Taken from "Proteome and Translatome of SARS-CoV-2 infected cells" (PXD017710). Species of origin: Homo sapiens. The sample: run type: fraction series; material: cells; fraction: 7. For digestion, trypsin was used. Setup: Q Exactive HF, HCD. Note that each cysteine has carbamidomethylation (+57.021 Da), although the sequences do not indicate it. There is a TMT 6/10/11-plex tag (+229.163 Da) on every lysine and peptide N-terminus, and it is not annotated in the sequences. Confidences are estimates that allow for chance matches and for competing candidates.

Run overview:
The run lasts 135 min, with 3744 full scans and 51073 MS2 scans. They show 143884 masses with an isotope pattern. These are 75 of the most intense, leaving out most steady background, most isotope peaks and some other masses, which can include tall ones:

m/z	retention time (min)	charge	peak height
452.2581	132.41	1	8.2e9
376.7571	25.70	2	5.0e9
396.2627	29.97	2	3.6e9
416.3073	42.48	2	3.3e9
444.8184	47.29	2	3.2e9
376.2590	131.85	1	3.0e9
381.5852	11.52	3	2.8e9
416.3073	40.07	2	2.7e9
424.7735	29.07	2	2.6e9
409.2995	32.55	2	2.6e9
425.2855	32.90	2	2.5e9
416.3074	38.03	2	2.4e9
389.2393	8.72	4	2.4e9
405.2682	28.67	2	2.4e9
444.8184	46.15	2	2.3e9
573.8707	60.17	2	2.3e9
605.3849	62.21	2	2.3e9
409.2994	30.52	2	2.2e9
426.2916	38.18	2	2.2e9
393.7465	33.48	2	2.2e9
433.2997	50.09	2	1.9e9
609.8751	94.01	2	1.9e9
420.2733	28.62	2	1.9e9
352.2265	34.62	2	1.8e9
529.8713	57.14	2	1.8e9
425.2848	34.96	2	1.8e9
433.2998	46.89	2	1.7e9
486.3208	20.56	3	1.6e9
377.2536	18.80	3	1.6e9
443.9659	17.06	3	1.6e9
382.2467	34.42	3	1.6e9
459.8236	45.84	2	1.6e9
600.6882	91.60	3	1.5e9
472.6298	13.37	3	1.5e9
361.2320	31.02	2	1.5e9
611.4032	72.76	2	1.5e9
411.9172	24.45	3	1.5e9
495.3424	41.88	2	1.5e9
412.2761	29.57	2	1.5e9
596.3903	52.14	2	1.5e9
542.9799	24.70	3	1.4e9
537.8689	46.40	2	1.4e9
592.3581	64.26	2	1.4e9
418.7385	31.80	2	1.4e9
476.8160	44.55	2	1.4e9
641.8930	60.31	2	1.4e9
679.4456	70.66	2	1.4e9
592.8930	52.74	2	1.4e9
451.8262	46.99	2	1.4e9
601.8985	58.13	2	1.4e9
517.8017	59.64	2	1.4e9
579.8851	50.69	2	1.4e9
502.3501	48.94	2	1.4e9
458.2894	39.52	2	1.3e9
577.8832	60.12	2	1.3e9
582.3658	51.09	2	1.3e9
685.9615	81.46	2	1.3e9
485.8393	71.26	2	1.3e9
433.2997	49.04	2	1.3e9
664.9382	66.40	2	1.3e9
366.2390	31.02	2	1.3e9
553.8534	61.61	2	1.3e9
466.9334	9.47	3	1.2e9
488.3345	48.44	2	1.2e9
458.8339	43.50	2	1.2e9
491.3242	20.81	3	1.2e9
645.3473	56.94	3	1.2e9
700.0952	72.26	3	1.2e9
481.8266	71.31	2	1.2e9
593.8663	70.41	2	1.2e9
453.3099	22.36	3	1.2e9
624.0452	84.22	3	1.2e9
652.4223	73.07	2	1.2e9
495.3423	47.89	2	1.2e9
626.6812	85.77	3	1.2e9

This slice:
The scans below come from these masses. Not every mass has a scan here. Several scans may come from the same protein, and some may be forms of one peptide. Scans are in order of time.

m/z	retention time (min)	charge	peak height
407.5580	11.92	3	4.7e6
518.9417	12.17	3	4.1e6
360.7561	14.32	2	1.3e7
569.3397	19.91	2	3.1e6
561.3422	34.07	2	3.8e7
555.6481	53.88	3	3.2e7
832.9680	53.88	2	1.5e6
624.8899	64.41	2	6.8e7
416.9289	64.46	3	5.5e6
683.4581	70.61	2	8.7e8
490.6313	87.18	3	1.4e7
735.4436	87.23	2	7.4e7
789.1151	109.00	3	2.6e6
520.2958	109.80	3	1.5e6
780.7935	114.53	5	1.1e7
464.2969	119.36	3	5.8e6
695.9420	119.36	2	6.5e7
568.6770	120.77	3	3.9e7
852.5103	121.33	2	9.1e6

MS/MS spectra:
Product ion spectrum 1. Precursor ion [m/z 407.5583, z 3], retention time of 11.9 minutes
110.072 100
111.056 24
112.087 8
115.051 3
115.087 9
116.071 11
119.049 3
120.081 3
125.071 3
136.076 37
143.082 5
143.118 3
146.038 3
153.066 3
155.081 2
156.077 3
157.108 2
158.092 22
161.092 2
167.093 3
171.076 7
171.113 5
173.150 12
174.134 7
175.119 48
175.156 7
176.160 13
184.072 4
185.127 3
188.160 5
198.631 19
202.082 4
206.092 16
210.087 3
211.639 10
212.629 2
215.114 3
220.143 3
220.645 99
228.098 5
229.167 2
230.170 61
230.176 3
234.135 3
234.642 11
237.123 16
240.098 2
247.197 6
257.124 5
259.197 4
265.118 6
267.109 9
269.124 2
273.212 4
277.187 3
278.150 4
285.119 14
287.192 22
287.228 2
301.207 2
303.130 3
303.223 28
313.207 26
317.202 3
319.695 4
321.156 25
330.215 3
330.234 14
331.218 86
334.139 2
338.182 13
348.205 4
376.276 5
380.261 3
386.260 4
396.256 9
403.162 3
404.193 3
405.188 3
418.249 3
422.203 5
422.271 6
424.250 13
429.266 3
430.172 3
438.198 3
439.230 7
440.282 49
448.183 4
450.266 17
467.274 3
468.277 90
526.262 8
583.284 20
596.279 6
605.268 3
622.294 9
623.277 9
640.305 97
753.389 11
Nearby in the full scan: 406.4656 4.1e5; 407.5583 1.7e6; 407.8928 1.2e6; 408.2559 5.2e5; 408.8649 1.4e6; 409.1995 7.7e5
Fragment assignments: 175.119 = y1; 338.182 = y2; 439.230 = y3; 526.262 = y4; 583.284 = y5; 640.305 = y6; 753.389 = y7; 331.218 = b1; 468.277 = b2; 234.642 = b2++; 319.695 = b4++; 348.205 = b5++; 157.108 = y1-H2O; 158.092 = y1-NH3; 321.156 = y2-NH3; 422.203 = y3-NH3; 622.294 = y6-H2O; 623.277 = y6-NH3; 450.266 = b2-H2O; 303.223 = a1; 440.282 = a2; 115.051 = int GG; 143.118 = int LG-CO; 171.113 = int LG; 184.072 = int GGS-H2O; 202.082 = int GGS; 237.123 = int TY-CO; 265.118 = int TY; 303.130 = int GGST; 110.072 = Imm-H; 112.087 = Imm-R-NH3; 136.076 = Imm-Y; 230.170 = intact tag
Call: THLGGSTYR
Reliability: secure
From: Acyl-CoA dehydrogenase family member 10 (ACAD10, Q6JQN1)

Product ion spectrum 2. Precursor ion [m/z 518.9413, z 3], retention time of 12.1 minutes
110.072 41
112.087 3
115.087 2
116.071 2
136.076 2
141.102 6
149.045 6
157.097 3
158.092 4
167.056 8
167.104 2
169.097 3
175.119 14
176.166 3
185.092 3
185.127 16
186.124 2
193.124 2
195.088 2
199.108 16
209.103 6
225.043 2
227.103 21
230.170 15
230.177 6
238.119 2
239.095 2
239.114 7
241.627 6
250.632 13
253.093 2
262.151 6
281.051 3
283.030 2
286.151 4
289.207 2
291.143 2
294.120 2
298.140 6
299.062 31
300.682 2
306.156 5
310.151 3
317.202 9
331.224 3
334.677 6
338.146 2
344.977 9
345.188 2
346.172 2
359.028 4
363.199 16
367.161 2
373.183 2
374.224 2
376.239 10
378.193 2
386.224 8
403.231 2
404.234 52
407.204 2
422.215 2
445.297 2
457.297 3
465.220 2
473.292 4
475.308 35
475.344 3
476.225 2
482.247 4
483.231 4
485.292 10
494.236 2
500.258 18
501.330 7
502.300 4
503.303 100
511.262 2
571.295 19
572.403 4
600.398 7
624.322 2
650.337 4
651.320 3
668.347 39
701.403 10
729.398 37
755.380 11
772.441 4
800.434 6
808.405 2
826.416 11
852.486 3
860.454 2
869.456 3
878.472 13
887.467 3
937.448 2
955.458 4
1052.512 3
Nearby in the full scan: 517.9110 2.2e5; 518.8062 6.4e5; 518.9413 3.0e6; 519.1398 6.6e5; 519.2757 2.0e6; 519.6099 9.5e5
Fragment assignments: 175.119 = y1; 262.151 = y2; 363.199 = y3; 500.258 = y4; 250.632 = y4++; 571.295 = y5; 286.151 = y5++; 668.347 = y6; 334.677 = y6++; 755.380 = y7; 378.193 = y7++; 826.416 = y8; 955.458 = y9; 1052.512 = y10; 317.202 = b1; 404.234 = b2; 503.303 = b3; 729.398 = b5; 800.434 = b6; 887.467 = b7; 158.092 = y1-NH3; 345.188 = y3-H2O; 346.172 = y3-NH3; 482.247 = y4-H2O; 483.231 = y4-NH3; 241.627 = y4-H2O++; 650.337 = y6-H2O; 651.320 = y6-NH3; 808.405 = y8-H2O; 937.448 = y9-H2O; 386.224 = b2-H2O; 485.292 = b3-H2O; 869.456 = b7-H2O; 289.207 = a1; 376.239 = a2; 475.308 = a3; 701.403 = a5; 772.441 = a6; 141.102 = int PA-CO; 157.097 = int SP-CO; 169.097 = int PA; 185.092 = int SP; 199.108 = int PE-CO; 209.103 = int AH; 227.103 = int PE; 239.114 = int HT; 298.140 = int PEA; 306.156 = int PAH; 310.151 = int AHT; 407.204 = int PAHT; 494.236 = int PAHTS; 110.072 = Imm-H; 112.087 = Imm-R-NH3; 230.170 = intact tag
Call: SSVPEASPAHTSR
Reliability: secure
From: Acyl-CoA dehydrogenase family member 10 (ACAD10, Q6JQN1)

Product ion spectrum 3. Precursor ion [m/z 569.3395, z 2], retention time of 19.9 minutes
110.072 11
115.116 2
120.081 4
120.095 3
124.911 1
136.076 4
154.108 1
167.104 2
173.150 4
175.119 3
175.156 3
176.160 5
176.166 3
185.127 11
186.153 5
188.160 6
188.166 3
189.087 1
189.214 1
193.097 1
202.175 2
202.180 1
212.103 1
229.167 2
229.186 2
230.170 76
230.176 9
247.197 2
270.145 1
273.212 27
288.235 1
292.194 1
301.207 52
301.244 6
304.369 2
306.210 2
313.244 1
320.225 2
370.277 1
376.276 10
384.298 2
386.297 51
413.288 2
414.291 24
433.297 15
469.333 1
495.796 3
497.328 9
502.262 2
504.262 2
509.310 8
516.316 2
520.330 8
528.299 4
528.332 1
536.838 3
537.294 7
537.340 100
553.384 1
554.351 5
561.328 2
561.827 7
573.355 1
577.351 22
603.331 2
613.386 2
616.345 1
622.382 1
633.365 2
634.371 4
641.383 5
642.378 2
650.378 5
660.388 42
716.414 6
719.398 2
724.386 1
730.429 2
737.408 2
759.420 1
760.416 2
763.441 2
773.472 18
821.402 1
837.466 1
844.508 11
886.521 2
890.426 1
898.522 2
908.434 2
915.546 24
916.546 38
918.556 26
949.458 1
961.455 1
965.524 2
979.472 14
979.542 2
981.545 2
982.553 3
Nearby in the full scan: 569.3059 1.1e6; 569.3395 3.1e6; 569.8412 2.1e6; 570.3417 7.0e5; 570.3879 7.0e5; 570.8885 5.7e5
Fragment assignments: 376.276 = y1; 433.297 = y2; 520.330 = y3; 577.351 = y4; 724.386 = y5; 837.466 = y6; 301.207 = b1; 414.291 = b2; 561.328 = b3; 660.388 = y5-CH4SO; 773.472 = y6-CH4SO; 497.328 = b3-CH4SO; 554.351 = b4-CH4SO; 641.383 = b5-CH4SO; 273.212 = a1; 386.297 = a2; 537.340 = p-CH4SO++; 230.170 = intact tag
Call: AIM[Oxidation]GSGK
Reliability: secure
From: Spermine synthase (SMS, P52788)

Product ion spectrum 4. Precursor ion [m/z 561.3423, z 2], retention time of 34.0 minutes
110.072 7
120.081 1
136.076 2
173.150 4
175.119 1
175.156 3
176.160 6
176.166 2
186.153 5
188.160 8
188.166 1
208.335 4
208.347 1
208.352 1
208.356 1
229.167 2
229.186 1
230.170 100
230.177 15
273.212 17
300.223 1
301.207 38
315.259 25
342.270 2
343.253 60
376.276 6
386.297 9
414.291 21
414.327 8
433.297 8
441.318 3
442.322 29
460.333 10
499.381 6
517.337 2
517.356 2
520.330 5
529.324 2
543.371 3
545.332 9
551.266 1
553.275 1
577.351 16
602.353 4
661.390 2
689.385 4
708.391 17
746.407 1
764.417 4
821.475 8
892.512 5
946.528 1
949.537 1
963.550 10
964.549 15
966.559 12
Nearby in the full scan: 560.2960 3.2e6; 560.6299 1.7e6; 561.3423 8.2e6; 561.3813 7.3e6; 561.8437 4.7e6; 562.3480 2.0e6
Relative to scan 3, the neutral mass is about 15.99 Da lighter. The peaks in common include scan 3's b1, b2, y1, y2, y3 and y4. Shifted by that mass: that scan's b3 to 545.332, y5 to 708.391, y6 to 821.475.
Fragment assignments: 376.276 = y1; 433.297 = y2; 520.330 = y3; 577.351 = y4; 708.391 = y5; 821.475 = y6; 301.207 = b1; 414.291 = b2; 545.332 = b3; 602.353 = b4; 689.385 = b5; 746.407 = b6; 273.212 = a1; 386.297 = a2; 517.337 = a3; 661.390 = a5; 230.170 = intact tag
Call: AIMGSGK
Reliability: secure
From: Spermine synthase (SMS, P52788)

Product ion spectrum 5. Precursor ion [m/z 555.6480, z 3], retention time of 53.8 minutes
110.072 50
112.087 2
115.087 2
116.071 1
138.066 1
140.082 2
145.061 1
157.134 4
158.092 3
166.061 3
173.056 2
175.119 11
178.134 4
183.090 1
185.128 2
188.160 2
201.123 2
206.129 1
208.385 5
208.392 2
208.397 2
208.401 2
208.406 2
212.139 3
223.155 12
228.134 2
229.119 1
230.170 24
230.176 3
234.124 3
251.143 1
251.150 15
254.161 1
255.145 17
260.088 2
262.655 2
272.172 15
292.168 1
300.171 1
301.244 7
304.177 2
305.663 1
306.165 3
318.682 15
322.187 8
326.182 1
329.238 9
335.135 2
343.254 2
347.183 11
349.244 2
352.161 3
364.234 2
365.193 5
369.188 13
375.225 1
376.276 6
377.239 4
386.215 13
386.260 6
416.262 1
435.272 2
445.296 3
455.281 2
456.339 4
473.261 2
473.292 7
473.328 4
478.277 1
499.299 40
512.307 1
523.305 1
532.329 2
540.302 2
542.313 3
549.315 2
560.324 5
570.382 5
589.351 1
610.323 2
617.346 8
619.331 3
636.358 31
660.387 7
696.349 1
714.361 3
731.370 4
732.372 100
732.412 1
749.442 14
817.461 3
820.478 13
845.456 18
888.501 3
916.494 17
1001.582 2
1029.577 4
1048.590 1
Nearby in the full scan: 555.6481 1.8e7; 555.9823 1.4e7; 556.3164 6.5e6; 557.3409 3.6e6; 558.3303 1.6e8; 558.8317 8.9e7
Fragment assignments: 175.119 = y1; 272.172 = y2; 386.215 = y3; 499.299 = y4; 636.358 = y5; 318.682 = y5++; 749.442 = y6; 375.225 = y6++; 820.478 = y7; 1048.590 = y9; 329.238 = b1; 386.260 = b2; 473.292 = b3; 560.324 = b4; 617.346 = b5; 732.372 = b6; 845.456 = b7; 916.494 = b8; 1029.577 = b9; 158.092 = y1-NH3; 254.161 = y2-H2O; 255.145 = y2-NH3; 369.188 = y3-NH3; 619.331 = y5-NH3; 732.412 = y6-NH3; 455.281 = b3-H2O; 542.313 = b4-H2O; 714.361 = b6-H2O; 301.244 = a1; 445.296 = a3; 532.329 = a4; 589.351 = a5; 817.461 = a7; 888.501 = a8; 1001.582 = a9; 145.061 = int GS; 157.134 = int IA-CO; 173.056 = int GD; 185.128 = int IA; 201.123 = int DI-CO; 223.155 = int LH-CO; 228.134 = int IN; 229.119 = int DI; 251.150 = int LH; 260.088 = int SGD; 322.187 = int ALH; 364.234 = int LHI; 365.193 = int HIN; 435.272 = int IALH; 478.277 = int LHIN; 110.072 = Imm-H; 112.087 = Imm-R-NH3; 230.170 = intact tag
Call: VGSSGDIALHINPR
Reliability: secure
From: Galectin-4 (LGALS4, P56470)

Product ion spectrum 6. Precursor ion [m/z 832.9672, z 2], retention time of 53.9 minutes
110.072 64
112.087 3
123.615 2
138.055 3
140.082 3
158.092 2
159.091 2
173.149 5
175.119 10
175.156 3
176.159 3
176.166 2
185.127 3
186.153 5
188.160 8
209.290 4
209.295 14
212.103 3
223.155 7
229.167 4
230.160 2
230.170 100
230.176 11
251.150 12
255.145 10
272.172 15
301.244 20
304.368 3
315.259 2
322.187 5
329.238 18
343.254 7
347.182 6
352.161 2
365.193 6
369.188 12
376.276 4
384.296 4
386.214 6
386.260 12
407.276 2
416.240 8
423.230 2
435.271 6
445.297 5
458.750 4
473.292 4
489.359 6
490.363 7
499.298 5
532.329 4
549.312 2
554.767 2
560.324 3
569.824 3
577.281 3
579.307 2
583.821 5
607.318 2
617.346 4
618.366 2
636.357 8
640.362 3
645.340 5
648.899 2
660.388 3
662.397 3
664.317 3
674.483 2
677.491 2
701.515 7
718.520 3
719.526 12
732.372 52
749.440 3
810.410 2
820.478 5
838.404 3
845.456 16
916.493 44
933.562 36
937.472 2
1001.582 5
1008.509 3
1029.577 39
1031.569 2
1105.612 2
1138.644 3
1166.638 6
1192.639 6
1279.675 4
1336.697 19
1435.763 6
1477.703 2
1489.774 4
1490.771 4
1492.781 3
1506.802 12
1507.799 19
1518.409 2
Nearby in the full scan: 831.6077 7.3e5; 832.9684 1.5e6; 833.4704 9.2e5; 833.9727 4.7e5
Same neutral mass as scan 5, at another charge and at about the same time. Shared peaks include scan 5's b9, y1, y2, y3, y4, y5, y6 and y7.
Fragment assignments: 175.119 = y1; 272.172 = y2; 386.214 = y3; 499.298 = y4; 636.357 = y5; 749.440 = y6; 820.478 = y7; 933.562 = y8; 1105.612 = y10; 1192.639 = y11; 1279.675 = y12; 1336.697 = y13; 329.238 = b1; 386.260 = b2; 473.292 = b3; 560.324 = b4; 617.346 = b5; 732.372 = b6; 845.456 = b7; 916.493 = b8; 1029.577 = b9; 1166.638 = b10; 583.821 = b10++; 640.362 = b11++; 158.092 = y1-NH3; 255.145 = y2-NH3; 369.188 = y3-NH3; 1031.569 = y9-NH3; 301.244 = a1; 445.297 = a3; 532.329 = a4; 1001.582 = a9; 1138.644 = a10; 185.127 = int IA; 212.103 = int NP; 223.155 = int LH-CO; 251.150 = int LH; 322.187 = int ALH; 365.193 = int HIN; 435.271 = int IALH; 110.072 = Imm-H; 112.087 = Imm-R-NH3; 230.170 = intact tag
Call: VGSSGDIALHINPR
Reliability: secure
From: Galectin-4 (LGALS4, P56470)

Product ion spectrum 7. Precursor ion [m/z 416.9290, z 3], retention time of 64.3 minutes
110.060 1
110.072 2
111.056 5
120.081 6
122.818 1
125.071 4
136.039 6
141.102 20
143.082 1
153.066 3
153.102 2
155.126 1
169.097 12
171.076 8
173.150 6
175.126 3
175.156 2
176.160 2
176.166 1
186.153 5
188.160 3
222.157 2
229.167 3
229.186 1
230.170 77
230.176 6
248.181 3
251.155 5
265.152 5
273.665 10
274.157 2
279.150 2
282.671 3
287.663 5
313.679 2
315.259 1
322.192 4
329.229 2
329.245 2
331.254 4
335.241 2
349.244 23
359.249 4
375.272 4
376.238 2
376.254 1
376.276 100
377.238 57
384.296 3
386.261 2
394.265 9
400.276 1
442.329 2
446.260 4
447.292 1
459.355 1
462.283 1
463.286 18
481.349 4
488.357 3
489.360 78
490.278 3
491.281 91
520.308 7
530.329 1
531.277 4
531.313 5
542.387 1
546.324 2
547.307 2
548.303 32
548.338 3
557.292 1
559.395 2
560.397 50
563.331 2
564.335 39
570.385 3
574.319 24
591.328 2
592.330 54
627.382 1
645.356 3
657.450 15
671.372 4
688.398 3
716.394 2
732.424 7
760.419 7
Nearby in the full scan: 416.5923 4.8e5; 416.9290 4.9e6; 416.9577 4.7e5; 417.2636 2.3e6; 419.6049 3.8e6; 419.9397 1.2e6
Fragment assignments: 376.276 = y1; 489.360 = y2; 560.397 = y3; 657.450 = y4; 329.229 = y4++; 377.238 = b1; 491.281 = b2; 592.330 = b3; 760.419 = b5; 359.249 = y1-NH3; 542.387 = y3-H2O; 574.319 = b3-H2O; 671.372 = b4-H2O; 349.244 = a1; 463.286 = a2; 564.335 = a3; 732.424 = a5; 141.102 = int PA-CO; 169.097 = int PA; 120.081 = Imm-F; 230.170 = intact tag
Call: FNTPALK
Reliability: secure
From: Tyrosine--tRNA ligase, cytoplasmic (YARS1, P54577)

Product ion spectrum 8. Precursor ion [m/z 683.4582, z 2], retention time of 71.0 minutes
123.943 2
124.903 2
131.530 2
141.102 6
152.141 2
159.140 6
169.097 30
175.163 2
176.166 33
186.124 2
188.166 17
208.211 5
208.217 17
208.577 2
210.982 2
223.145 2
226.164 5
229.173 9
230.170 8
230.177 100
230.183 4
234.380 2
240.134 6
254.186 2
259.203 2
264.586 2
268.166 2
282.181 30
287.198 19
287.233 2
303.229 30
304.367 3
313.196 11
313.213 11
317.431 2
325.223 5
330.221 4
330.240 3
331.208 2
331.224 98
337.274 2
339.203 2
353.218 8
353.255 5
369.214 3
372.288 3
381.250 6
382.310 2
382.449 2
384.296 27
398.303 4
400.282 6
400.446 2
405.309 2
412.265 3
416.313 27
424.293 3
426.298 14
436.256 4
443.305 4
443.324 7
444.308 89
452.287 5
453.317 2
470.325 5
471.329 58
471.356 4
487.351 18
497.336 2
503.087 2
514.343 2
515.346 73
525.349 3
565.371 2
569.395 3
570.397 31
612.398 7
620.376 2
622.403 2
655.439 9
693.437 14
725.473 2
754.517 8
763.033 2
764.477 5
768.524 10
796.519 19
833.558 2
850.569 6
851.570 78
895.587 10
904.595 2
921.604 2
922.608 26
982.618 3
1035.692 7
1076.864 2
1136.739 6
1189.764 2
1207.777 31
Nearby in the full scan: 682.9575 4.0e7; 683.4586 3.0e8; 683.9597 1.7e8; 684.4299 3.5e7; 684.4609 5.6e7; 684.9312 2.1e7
Fragment assignments: no ion series assigned
Call: not identified

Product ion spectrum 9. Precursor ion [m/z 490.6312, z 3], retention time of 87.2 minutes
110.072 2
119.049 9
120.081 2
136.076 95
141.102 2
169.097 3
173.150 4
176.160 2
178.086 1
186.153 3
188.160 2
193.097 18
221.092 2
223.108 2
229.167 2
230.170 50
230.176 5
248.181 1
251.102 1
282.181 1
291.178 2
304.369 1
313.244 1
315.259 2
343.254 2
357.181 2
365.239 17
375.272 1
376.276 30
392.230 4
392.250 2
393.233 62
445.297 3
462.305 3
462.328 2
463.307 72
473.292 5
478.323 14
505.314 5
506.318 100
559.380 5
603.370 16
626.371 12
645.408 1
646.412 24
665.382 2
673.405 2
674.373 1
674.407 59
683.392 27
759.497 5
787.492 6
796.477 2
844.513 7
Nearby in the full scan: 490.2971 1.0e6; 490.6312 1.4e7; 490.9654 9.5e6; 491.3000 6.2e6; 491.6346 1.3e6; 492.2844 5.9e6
Fragment assignments: 376.276 = y1; 463.307 = y2; 626.371 = y3; 683.392 = y4; 796.477 = y5; 393.233 = b1; 506.318 = b2; 603.370 = b3; 674.407 = b4; 787.492 = b5; 844.513 = b6; 445.297 = y2-H2O; 665.382 = y4-H2O; 365.239 = a1; 478.323 = a2; 646.412 = a4; 759.497 = a5; 141.102 = int PA-CO; 169.097 = int PA; 193.097 = int GY-CO; 221.092 = int GY; 223.108 = int YS-CO; 251.102 = int YS; 282.181 = int LPA; 136.076 = Imm-Y; 230.170 = intact tag
Call: YLPALGYSK
Reliability: secure
From: Tyrosine--tRNA ligase, cytoplasmic (YARS1, P54577)

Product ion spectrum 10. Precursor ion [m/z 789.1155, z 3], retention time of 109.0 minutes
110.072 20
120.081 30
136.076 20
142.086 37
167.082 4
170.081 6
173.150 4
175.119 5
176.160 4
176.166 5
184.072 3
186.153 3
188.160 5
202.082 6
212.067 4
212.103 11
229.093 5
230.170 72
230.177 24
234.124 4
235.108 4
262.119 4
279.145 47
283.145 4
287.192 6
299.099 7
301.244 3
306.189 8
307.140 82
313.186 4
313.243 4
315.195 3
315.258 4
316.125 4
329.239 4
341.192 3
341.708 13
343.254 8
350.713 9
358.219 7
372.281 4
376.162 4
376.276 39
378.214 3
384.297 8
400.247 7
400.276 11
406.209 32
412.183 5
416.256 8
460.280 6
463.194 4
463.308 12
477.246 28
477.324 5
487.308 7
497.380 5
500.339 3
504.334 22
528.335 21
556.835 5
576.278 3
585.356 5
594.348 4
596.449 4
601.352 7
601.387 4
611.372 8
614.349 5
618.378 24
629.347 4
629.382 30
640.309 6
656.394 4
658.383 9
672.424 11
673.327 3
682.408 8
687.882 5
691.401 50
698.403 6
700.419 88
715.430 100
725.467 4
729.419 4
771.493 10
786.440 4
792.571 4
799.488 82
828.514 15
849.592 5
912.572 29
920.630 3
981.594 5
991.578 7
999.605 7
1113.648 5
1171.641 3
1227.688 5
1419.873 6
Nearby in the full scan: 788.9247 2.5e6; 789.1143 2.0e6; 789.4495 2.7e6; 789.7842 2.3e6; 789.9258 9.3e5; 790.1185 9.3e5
Fragment assignments: 376.276 = y1; 504.334 = y2; 618.378 = y3; 715.430 = y4; 358.219 = y4++; 828.514 = y5; 991.578 = y6; 287.192 = b1; 400.276 = b2; 528.335 = b3; 629.382 = b4; 700.419 = b5; 799.488 = b6; 912.572 = b7; 999.605 = b8; 1113.648 = b9; 1227.688 = b10; 487.308 = y2-NH3; 601.352 = y3-NH3; 698.403 = y4-NH3; 611.372 = b4-H2O; 682.408 = b5-H2O; 981.594 = b8-H2O; 372.281 = a2; 500.339 = a3; 601.387 = a4; 672.424 = a5; 771.493 = a6; 184.072 = int SN-H2O; 202.082 = int SN; 212.103 = int PN; 229.093 = int NN; 234.124 = int NF-CO; 262.119 = int NF; 316.125 = int SNN; 376.162 = int NNF; 463.194 = int SNNF; 120.081 = Imm-F; 136.076 = Imm-Y; 230.170 = intact tag
Call: GLQTAVLSNNFYLPNQK
Reliability: secure
From: Acyl-CoA dehydrogenase family member 10 (ACAD10, Q6JQN1)

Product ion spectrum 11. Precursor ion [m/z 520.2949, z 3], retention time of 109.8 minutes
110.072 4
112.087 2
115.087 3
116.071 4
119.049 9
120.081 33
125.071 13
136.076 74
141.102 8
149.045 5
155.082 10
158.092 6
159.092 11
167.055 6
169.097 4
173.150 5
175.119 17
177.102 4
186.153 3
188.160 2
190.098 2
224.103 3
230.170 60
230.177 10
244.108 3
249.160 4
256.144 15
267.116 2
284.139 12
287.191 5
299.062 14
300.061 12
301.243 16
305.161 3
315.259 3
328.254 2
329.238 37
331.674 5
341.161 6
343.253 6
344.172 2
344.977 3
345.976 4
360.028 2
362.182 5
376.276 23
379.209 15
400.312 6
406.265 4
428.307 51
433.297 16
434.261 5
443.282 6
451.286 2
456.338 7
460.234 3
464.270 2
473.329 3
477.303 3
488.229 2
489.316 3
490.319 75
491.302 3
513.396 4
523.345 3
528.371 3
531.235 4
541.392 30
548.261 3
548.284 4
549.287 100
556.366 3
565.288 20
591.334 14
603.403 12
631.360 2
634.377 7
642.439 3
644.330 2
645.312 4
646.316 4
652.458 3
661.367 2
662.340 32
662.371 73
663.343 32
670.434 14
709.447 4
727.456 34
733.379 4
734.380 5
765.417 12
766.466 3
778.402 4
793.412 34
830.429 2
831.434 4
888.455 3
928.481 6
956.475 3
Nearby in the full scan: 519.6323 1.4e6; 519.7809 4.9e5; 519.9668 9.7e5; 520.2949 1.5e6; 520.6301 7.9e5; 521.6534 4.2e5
Fragment assignments: 376.276 = y1; 433.297 = y2; 490.319 = y3; 603.403 = y4; 766.466 = y5; 287.191 = b1; 434.261 = b2; 549.287 = b3; 662.371 = b4; 793.412 = b5; 956.475 = b6; 406.265 = a2; 634.377 = a4; 765.417 = a5; 928.481 = a6; 120.081 = Imm-F; 136.076 = Imm-Y; 230.170 = intact tag
Call: GFDLMYIGGK
Reliability: secure
From: Nephronectin (NPNT, Q6UXI9)

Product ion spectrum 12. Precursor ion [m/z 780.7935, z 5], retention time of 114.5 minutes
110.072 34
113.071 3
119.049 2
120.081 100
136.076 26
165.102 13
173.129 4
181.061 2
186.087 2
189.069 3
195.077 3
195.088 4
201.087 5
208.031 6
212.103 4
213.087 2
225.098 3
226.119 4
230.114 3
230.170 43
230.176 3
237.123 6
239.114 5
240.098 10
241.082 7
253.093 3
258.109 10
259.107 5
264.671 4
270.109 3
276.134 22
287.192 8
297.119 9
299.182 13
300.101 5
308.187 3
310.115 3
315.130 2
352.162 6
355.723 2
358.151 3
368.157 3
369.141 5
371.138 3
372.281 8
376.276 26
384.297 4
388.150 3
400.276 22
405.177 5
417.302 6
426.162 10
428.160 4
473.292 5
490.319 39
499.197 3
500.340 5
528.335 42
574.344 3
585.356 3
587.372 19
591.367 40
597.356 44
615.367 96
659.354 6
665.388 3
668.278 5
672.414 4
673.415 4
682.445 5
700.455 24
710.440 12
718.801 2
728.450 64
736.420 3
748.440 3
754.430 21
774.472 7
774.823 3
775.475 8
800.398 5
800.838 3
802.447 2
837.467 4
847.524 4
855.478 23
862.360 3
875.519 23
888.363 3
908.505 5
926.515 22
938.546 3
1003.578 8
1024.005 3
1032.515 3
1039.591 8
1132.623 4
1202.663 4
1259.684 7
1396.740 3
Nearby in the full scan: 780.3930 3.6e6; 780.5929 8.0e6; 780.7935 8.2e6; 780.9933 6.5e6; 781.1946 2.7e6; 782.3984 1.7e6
Fragment assignments: 376.276 = y1; 490.319 = y2; 591.367 = y3; 754.430 = y4; 855.478 = y5; 926.515 = y6; 1039.591 = y7; 1202.663 = y8; 1259.684 = y9; 1396.740 = y10; 1032.515 = y15++; 287.192 = b1; 400.276 = b2; 528.335 = b3; 615.367 = b4; 728.450 = b5; 875.519 = b6; 1003.578 = b7; 1132.623 = b8; 473.292 = y2-NH3; 574.344 = y3-NH3; 736.420 = y4-H2O; 837.467 = y5-H2O; 908.505 = y6-H2O; 1024.005 = y15-NH3++; 597.356 = b4-H2O; 710.440 = b5-H2O; 372.281 = a2; 500.340 = a3; 587.372 = a4; 700.455 = a5; 847.524 = a6; 186.087 = int QG; 189.069 = int GM; 195.088 = int HG; 201.087 = int AE; 225.098 = int DH-CO; 230.114 = int QE-CO; 239.114 = int HT; 240.098 = int QE-H2O; 253.093 = int DH; 258.109 = int QE; 276.134 = int FQ; 297.119 = int EQG-H2O; 310.115 = int DHG; 315.130 = int EQG; 358.151 = int HGY; 405.177 = int FQE; 110.072 = Imm-H; 120.081 = Imm-F; 136.076 = Imm-Y; 230.170 = intact tag
Call: GLQSIFQEQGMAESVHTWQDHGYLATYTNK selected as M+2
Reliability: secure
From: Spermine synthase (SMS, P52788)

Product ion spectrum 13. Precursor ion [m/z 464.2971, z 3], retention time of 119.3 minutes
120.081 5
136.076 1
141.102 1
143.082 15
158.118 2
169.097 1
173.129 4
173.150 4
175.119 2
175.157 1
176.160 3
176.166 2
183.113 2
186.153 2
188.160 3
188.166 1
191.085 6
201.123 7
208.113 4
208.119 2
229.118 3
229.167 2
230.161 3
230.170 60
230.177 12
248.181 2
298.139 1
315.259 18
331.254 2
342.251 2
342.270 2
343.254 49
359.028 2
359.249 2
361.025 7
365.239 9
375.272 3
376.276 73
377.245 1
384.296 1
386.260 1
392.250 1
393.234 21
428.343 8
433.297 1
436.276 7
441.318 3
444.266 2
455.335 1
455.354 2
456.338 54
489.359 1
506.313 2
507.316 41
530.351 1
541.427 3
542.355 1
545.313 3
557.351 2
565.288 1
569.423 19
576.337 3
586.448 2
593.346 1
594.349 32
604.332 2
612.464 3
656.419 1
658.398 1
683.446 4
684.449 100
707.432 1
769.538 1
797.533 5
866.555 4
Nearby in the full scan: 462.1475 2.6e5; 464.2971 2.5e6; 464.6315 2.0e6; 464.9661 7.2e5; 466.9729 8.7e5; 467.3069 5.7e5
Fragment assignments: 376.276 = y1; 507.316 = y2; 594.349 = y3; 707.432 = y4; 343.254 = b1; 456.338 = b2; 569.423 = b3; 684.449 = b4; 797.533 = b5; 359.249 = y1-NH3; 576.337 = y3-H2O; 866.555 = b6-H2O; 315.259 = a1; 428.343 = a2; 541.427 = a3; 769.538 = a5; 173.129 = int LS-CO; 183.113 = int LS-H2O; 201.123 = int LS; 229.118 = int LD; 230.170 = intact tag
Call: LILDLSMK
Reliability: secure
From: Spermine synthase (SMS, P52788)

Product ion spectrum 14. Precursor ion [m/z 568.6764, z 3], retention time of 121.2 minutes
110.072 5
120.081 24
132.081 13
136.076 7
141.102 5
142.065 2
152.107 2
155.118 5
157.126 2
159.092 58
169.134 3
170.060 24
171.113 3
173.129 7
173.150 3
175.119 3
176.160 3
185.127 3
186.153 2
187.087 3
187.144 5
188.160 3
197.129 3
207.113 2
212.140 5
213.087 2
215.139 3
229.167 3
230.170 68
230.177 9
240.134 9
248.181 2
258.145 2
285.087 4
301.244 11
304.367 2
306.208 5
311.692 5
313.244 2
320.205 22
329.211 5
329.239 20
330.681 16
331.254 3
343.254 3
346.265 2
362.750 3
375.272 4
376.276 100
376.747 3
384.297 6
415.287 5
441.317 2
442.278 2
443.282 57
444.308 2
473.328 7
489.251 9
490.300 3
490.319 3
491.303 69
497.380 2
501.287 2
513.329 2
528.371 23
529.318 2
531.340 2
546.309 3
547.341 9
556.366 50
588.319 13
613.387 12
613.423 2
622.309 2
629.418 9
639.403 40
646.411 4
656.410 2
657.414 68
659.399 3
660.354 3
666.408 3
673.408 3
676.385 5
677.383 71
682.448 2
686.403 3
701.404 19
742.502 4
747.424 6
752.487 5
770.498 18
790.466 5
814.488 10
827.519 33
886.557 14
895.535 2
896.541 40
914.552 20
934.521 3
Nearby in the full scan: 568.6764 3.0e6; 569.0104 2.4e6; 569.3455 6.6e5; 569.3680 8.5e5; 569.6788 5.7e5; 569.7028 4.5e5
Fragment assignments: 376.276 = y1; 491.303 = y2; 677.383 = y3; 790.466 = y4; 934.521 = y6; 329.239 = b1; 443.282 = b2; 556.366 = b3; 657.414 = b4; 770.498 = b5; 827.519 = b6; 914.552 = b7; 660.354 = y3-NH3; 330.681 = y3-NH3++; 639.403 = b4-H2O; 752.487 = b5-H2O; 896.541 = b7-H2O; 301.244 = a1; 415.287 = a2; 528.371 = a3; 629.418 = a4; 742.502 = a5; 886.557 = a7; 171.113 = int LG; 187.144 = int LT-CO; 197.129 = int LT-H2O; 215.139 = int LT; 240.134 = int LGS-H2O; 258.145 = int LGS; 159.092 = Imm-W; 230.170 = intact tag
Call: VNLTLGSIWDK
Reliability: secure
From: Isoform 2 of Neutral alpha-glucosidase AB (GANAB, Q14697-2)

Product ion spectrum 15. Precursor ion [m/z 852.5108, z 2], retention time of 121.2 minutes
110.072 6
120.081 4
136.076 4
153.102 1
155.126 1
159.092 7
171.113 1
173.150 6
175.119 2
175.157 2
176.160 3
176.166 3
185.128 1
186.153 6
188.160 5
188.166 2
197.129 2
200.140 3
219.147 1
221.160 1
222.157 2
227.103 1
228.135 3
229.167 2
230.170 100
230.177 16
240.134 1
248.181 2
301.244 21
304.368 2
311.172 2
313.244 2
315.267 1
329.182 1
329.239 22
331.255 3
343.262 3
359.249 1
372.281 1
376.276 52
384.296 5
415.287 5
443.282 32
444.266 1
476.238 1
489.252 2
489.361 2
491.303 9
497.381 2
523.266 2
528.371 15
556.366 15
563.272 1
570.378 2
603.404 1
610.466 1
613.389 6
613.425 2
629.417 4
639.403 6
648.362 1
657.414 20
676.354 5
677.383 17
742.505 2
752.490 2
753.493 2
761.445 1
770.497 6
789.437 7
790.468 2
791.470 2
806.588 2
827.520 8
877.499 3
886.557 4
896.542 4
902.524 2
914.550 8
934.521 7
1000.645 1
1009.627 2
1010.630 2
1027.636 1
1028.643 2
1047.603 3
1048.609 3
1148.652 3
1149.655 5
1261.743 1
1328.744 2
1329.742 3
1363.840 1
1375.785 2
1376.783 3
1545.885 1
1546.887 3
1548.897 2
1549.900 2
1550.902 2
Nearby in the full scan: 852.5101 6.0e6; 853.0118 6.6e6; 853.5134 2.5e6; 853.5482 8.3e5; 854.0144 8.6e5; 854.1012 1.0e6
The same neutral mass as scan 14, in a different charge state and at about the same time. The peaks in common include that scan's b5, b6, b7, y1, y2, y3, y4 and y6.
Fragment assignments: 376.276 = y1; 491.303 = y2; 677.383 = y3; 790.468 = y4; 877.499 = y5; 934.521 = y6; 1047.603 = y7; 1148.652 = y8; 1261.743 = y9; 1375.785 = y10; 329.239 = b1; 443.282 = b2; 556.366 = b3; 657.414 = b4; 770.497 = b5; 827.520 = b6; 914.550 = b7; 1027.636 = b8; 1328.744 = b10; 359.249 = y1-NH3; 639.403 = b4-H2O; 752.490 = b5-H2O; 896.542 = b7-H2O; 1009.627 = b8-H2O; 301.244 = a1; 415.287 = a2; 528.371 = a3; 629.417 = a4; 742.505 = a5; 886.557 = a7; 171.113 = int LG; 200.140 = int NL-CO; 228.135 = int NL; 311.172 = int NLT-H2O; 329.182 = int NLT; 159.092 = Imm-W; 230.170 = intact tag; 1010.630 = b8-H2O iso1; 1028.643 = b8 iso1; 1048.609 = y7 iso1
Call: VNLTLGSIWDK
Reliability: secure
From: Isoform 2 of Neutral alpha-glucosidase AB (GANAB, Q14697-2)

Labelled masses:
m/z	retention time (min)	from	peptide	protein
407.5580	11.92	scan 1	THLGGSTYR	ACAD10
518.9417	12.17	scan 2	SSVPEASPAHTSR	ACAD10
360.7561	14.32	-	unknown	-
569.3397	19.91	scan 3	AIM[Oxidation]GSGK	SMS
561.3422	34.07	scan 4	AIMGSGK	SMS
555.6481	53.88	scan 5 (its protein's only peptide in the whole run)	VGSSGDIALHINPR	LGALS4 (rests on one peptide)
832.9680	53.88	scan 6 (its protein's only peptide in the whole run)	VGSSGDIALHINPR	LGALS4 (rests on one peptide)
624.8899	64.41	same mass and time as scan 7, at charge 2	FNTPALK	YARS1
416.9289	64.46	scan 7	FNTPALK	YARS1
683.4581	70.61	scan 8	unknown	-
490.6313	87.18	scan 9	YLPALGYSK	YARS1
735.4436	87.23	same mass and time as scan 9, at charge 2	YLPALGYSK	YARS1
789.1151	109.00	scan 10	GLQTAVLSNNFYLPNQK	ACAD10
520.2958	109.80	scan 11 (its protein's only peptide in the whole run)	GFDLMYIGGK	NPNT (rests on one peptide)
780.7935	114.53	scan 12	GLQSIFQEQGMAESVHTWQDHGYLATYTNK selected as M+2	SMS
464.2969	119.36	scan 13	LILDLSMK	SMS
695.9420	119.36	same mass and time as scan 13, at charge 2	LILDLSMK	SMS
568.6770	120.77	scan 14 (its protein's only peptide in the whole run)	VNLTLGSIWDK	GANAB (rests on one peptide)
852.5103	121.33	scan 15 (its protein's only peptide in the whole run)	VNLTLGSIWDK	GANAB (rests on one peptide)

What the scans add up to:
- Scans 1, 2 and 10: 3 peptides of Acyl-CoA dehydrogenase family member 10 (ACAD10, Q6JQN1). These scans cover residues 35-43, 149-165 and 637-649 of its 1059 residues.
- Scans 3, 4, 12 and 13: 3 peptides of Spermine synthase (SMS, P52788). These scans cover residues 25-54, 180-186 and 297-304 of its 366 residues.
- Scans 7 and 9: 2 peptides of Tyrosine--tRNA ligase, cytoplasmic (YARS1, P54577). These scans cover residues 198-206 and 328-334 of its 528 residues.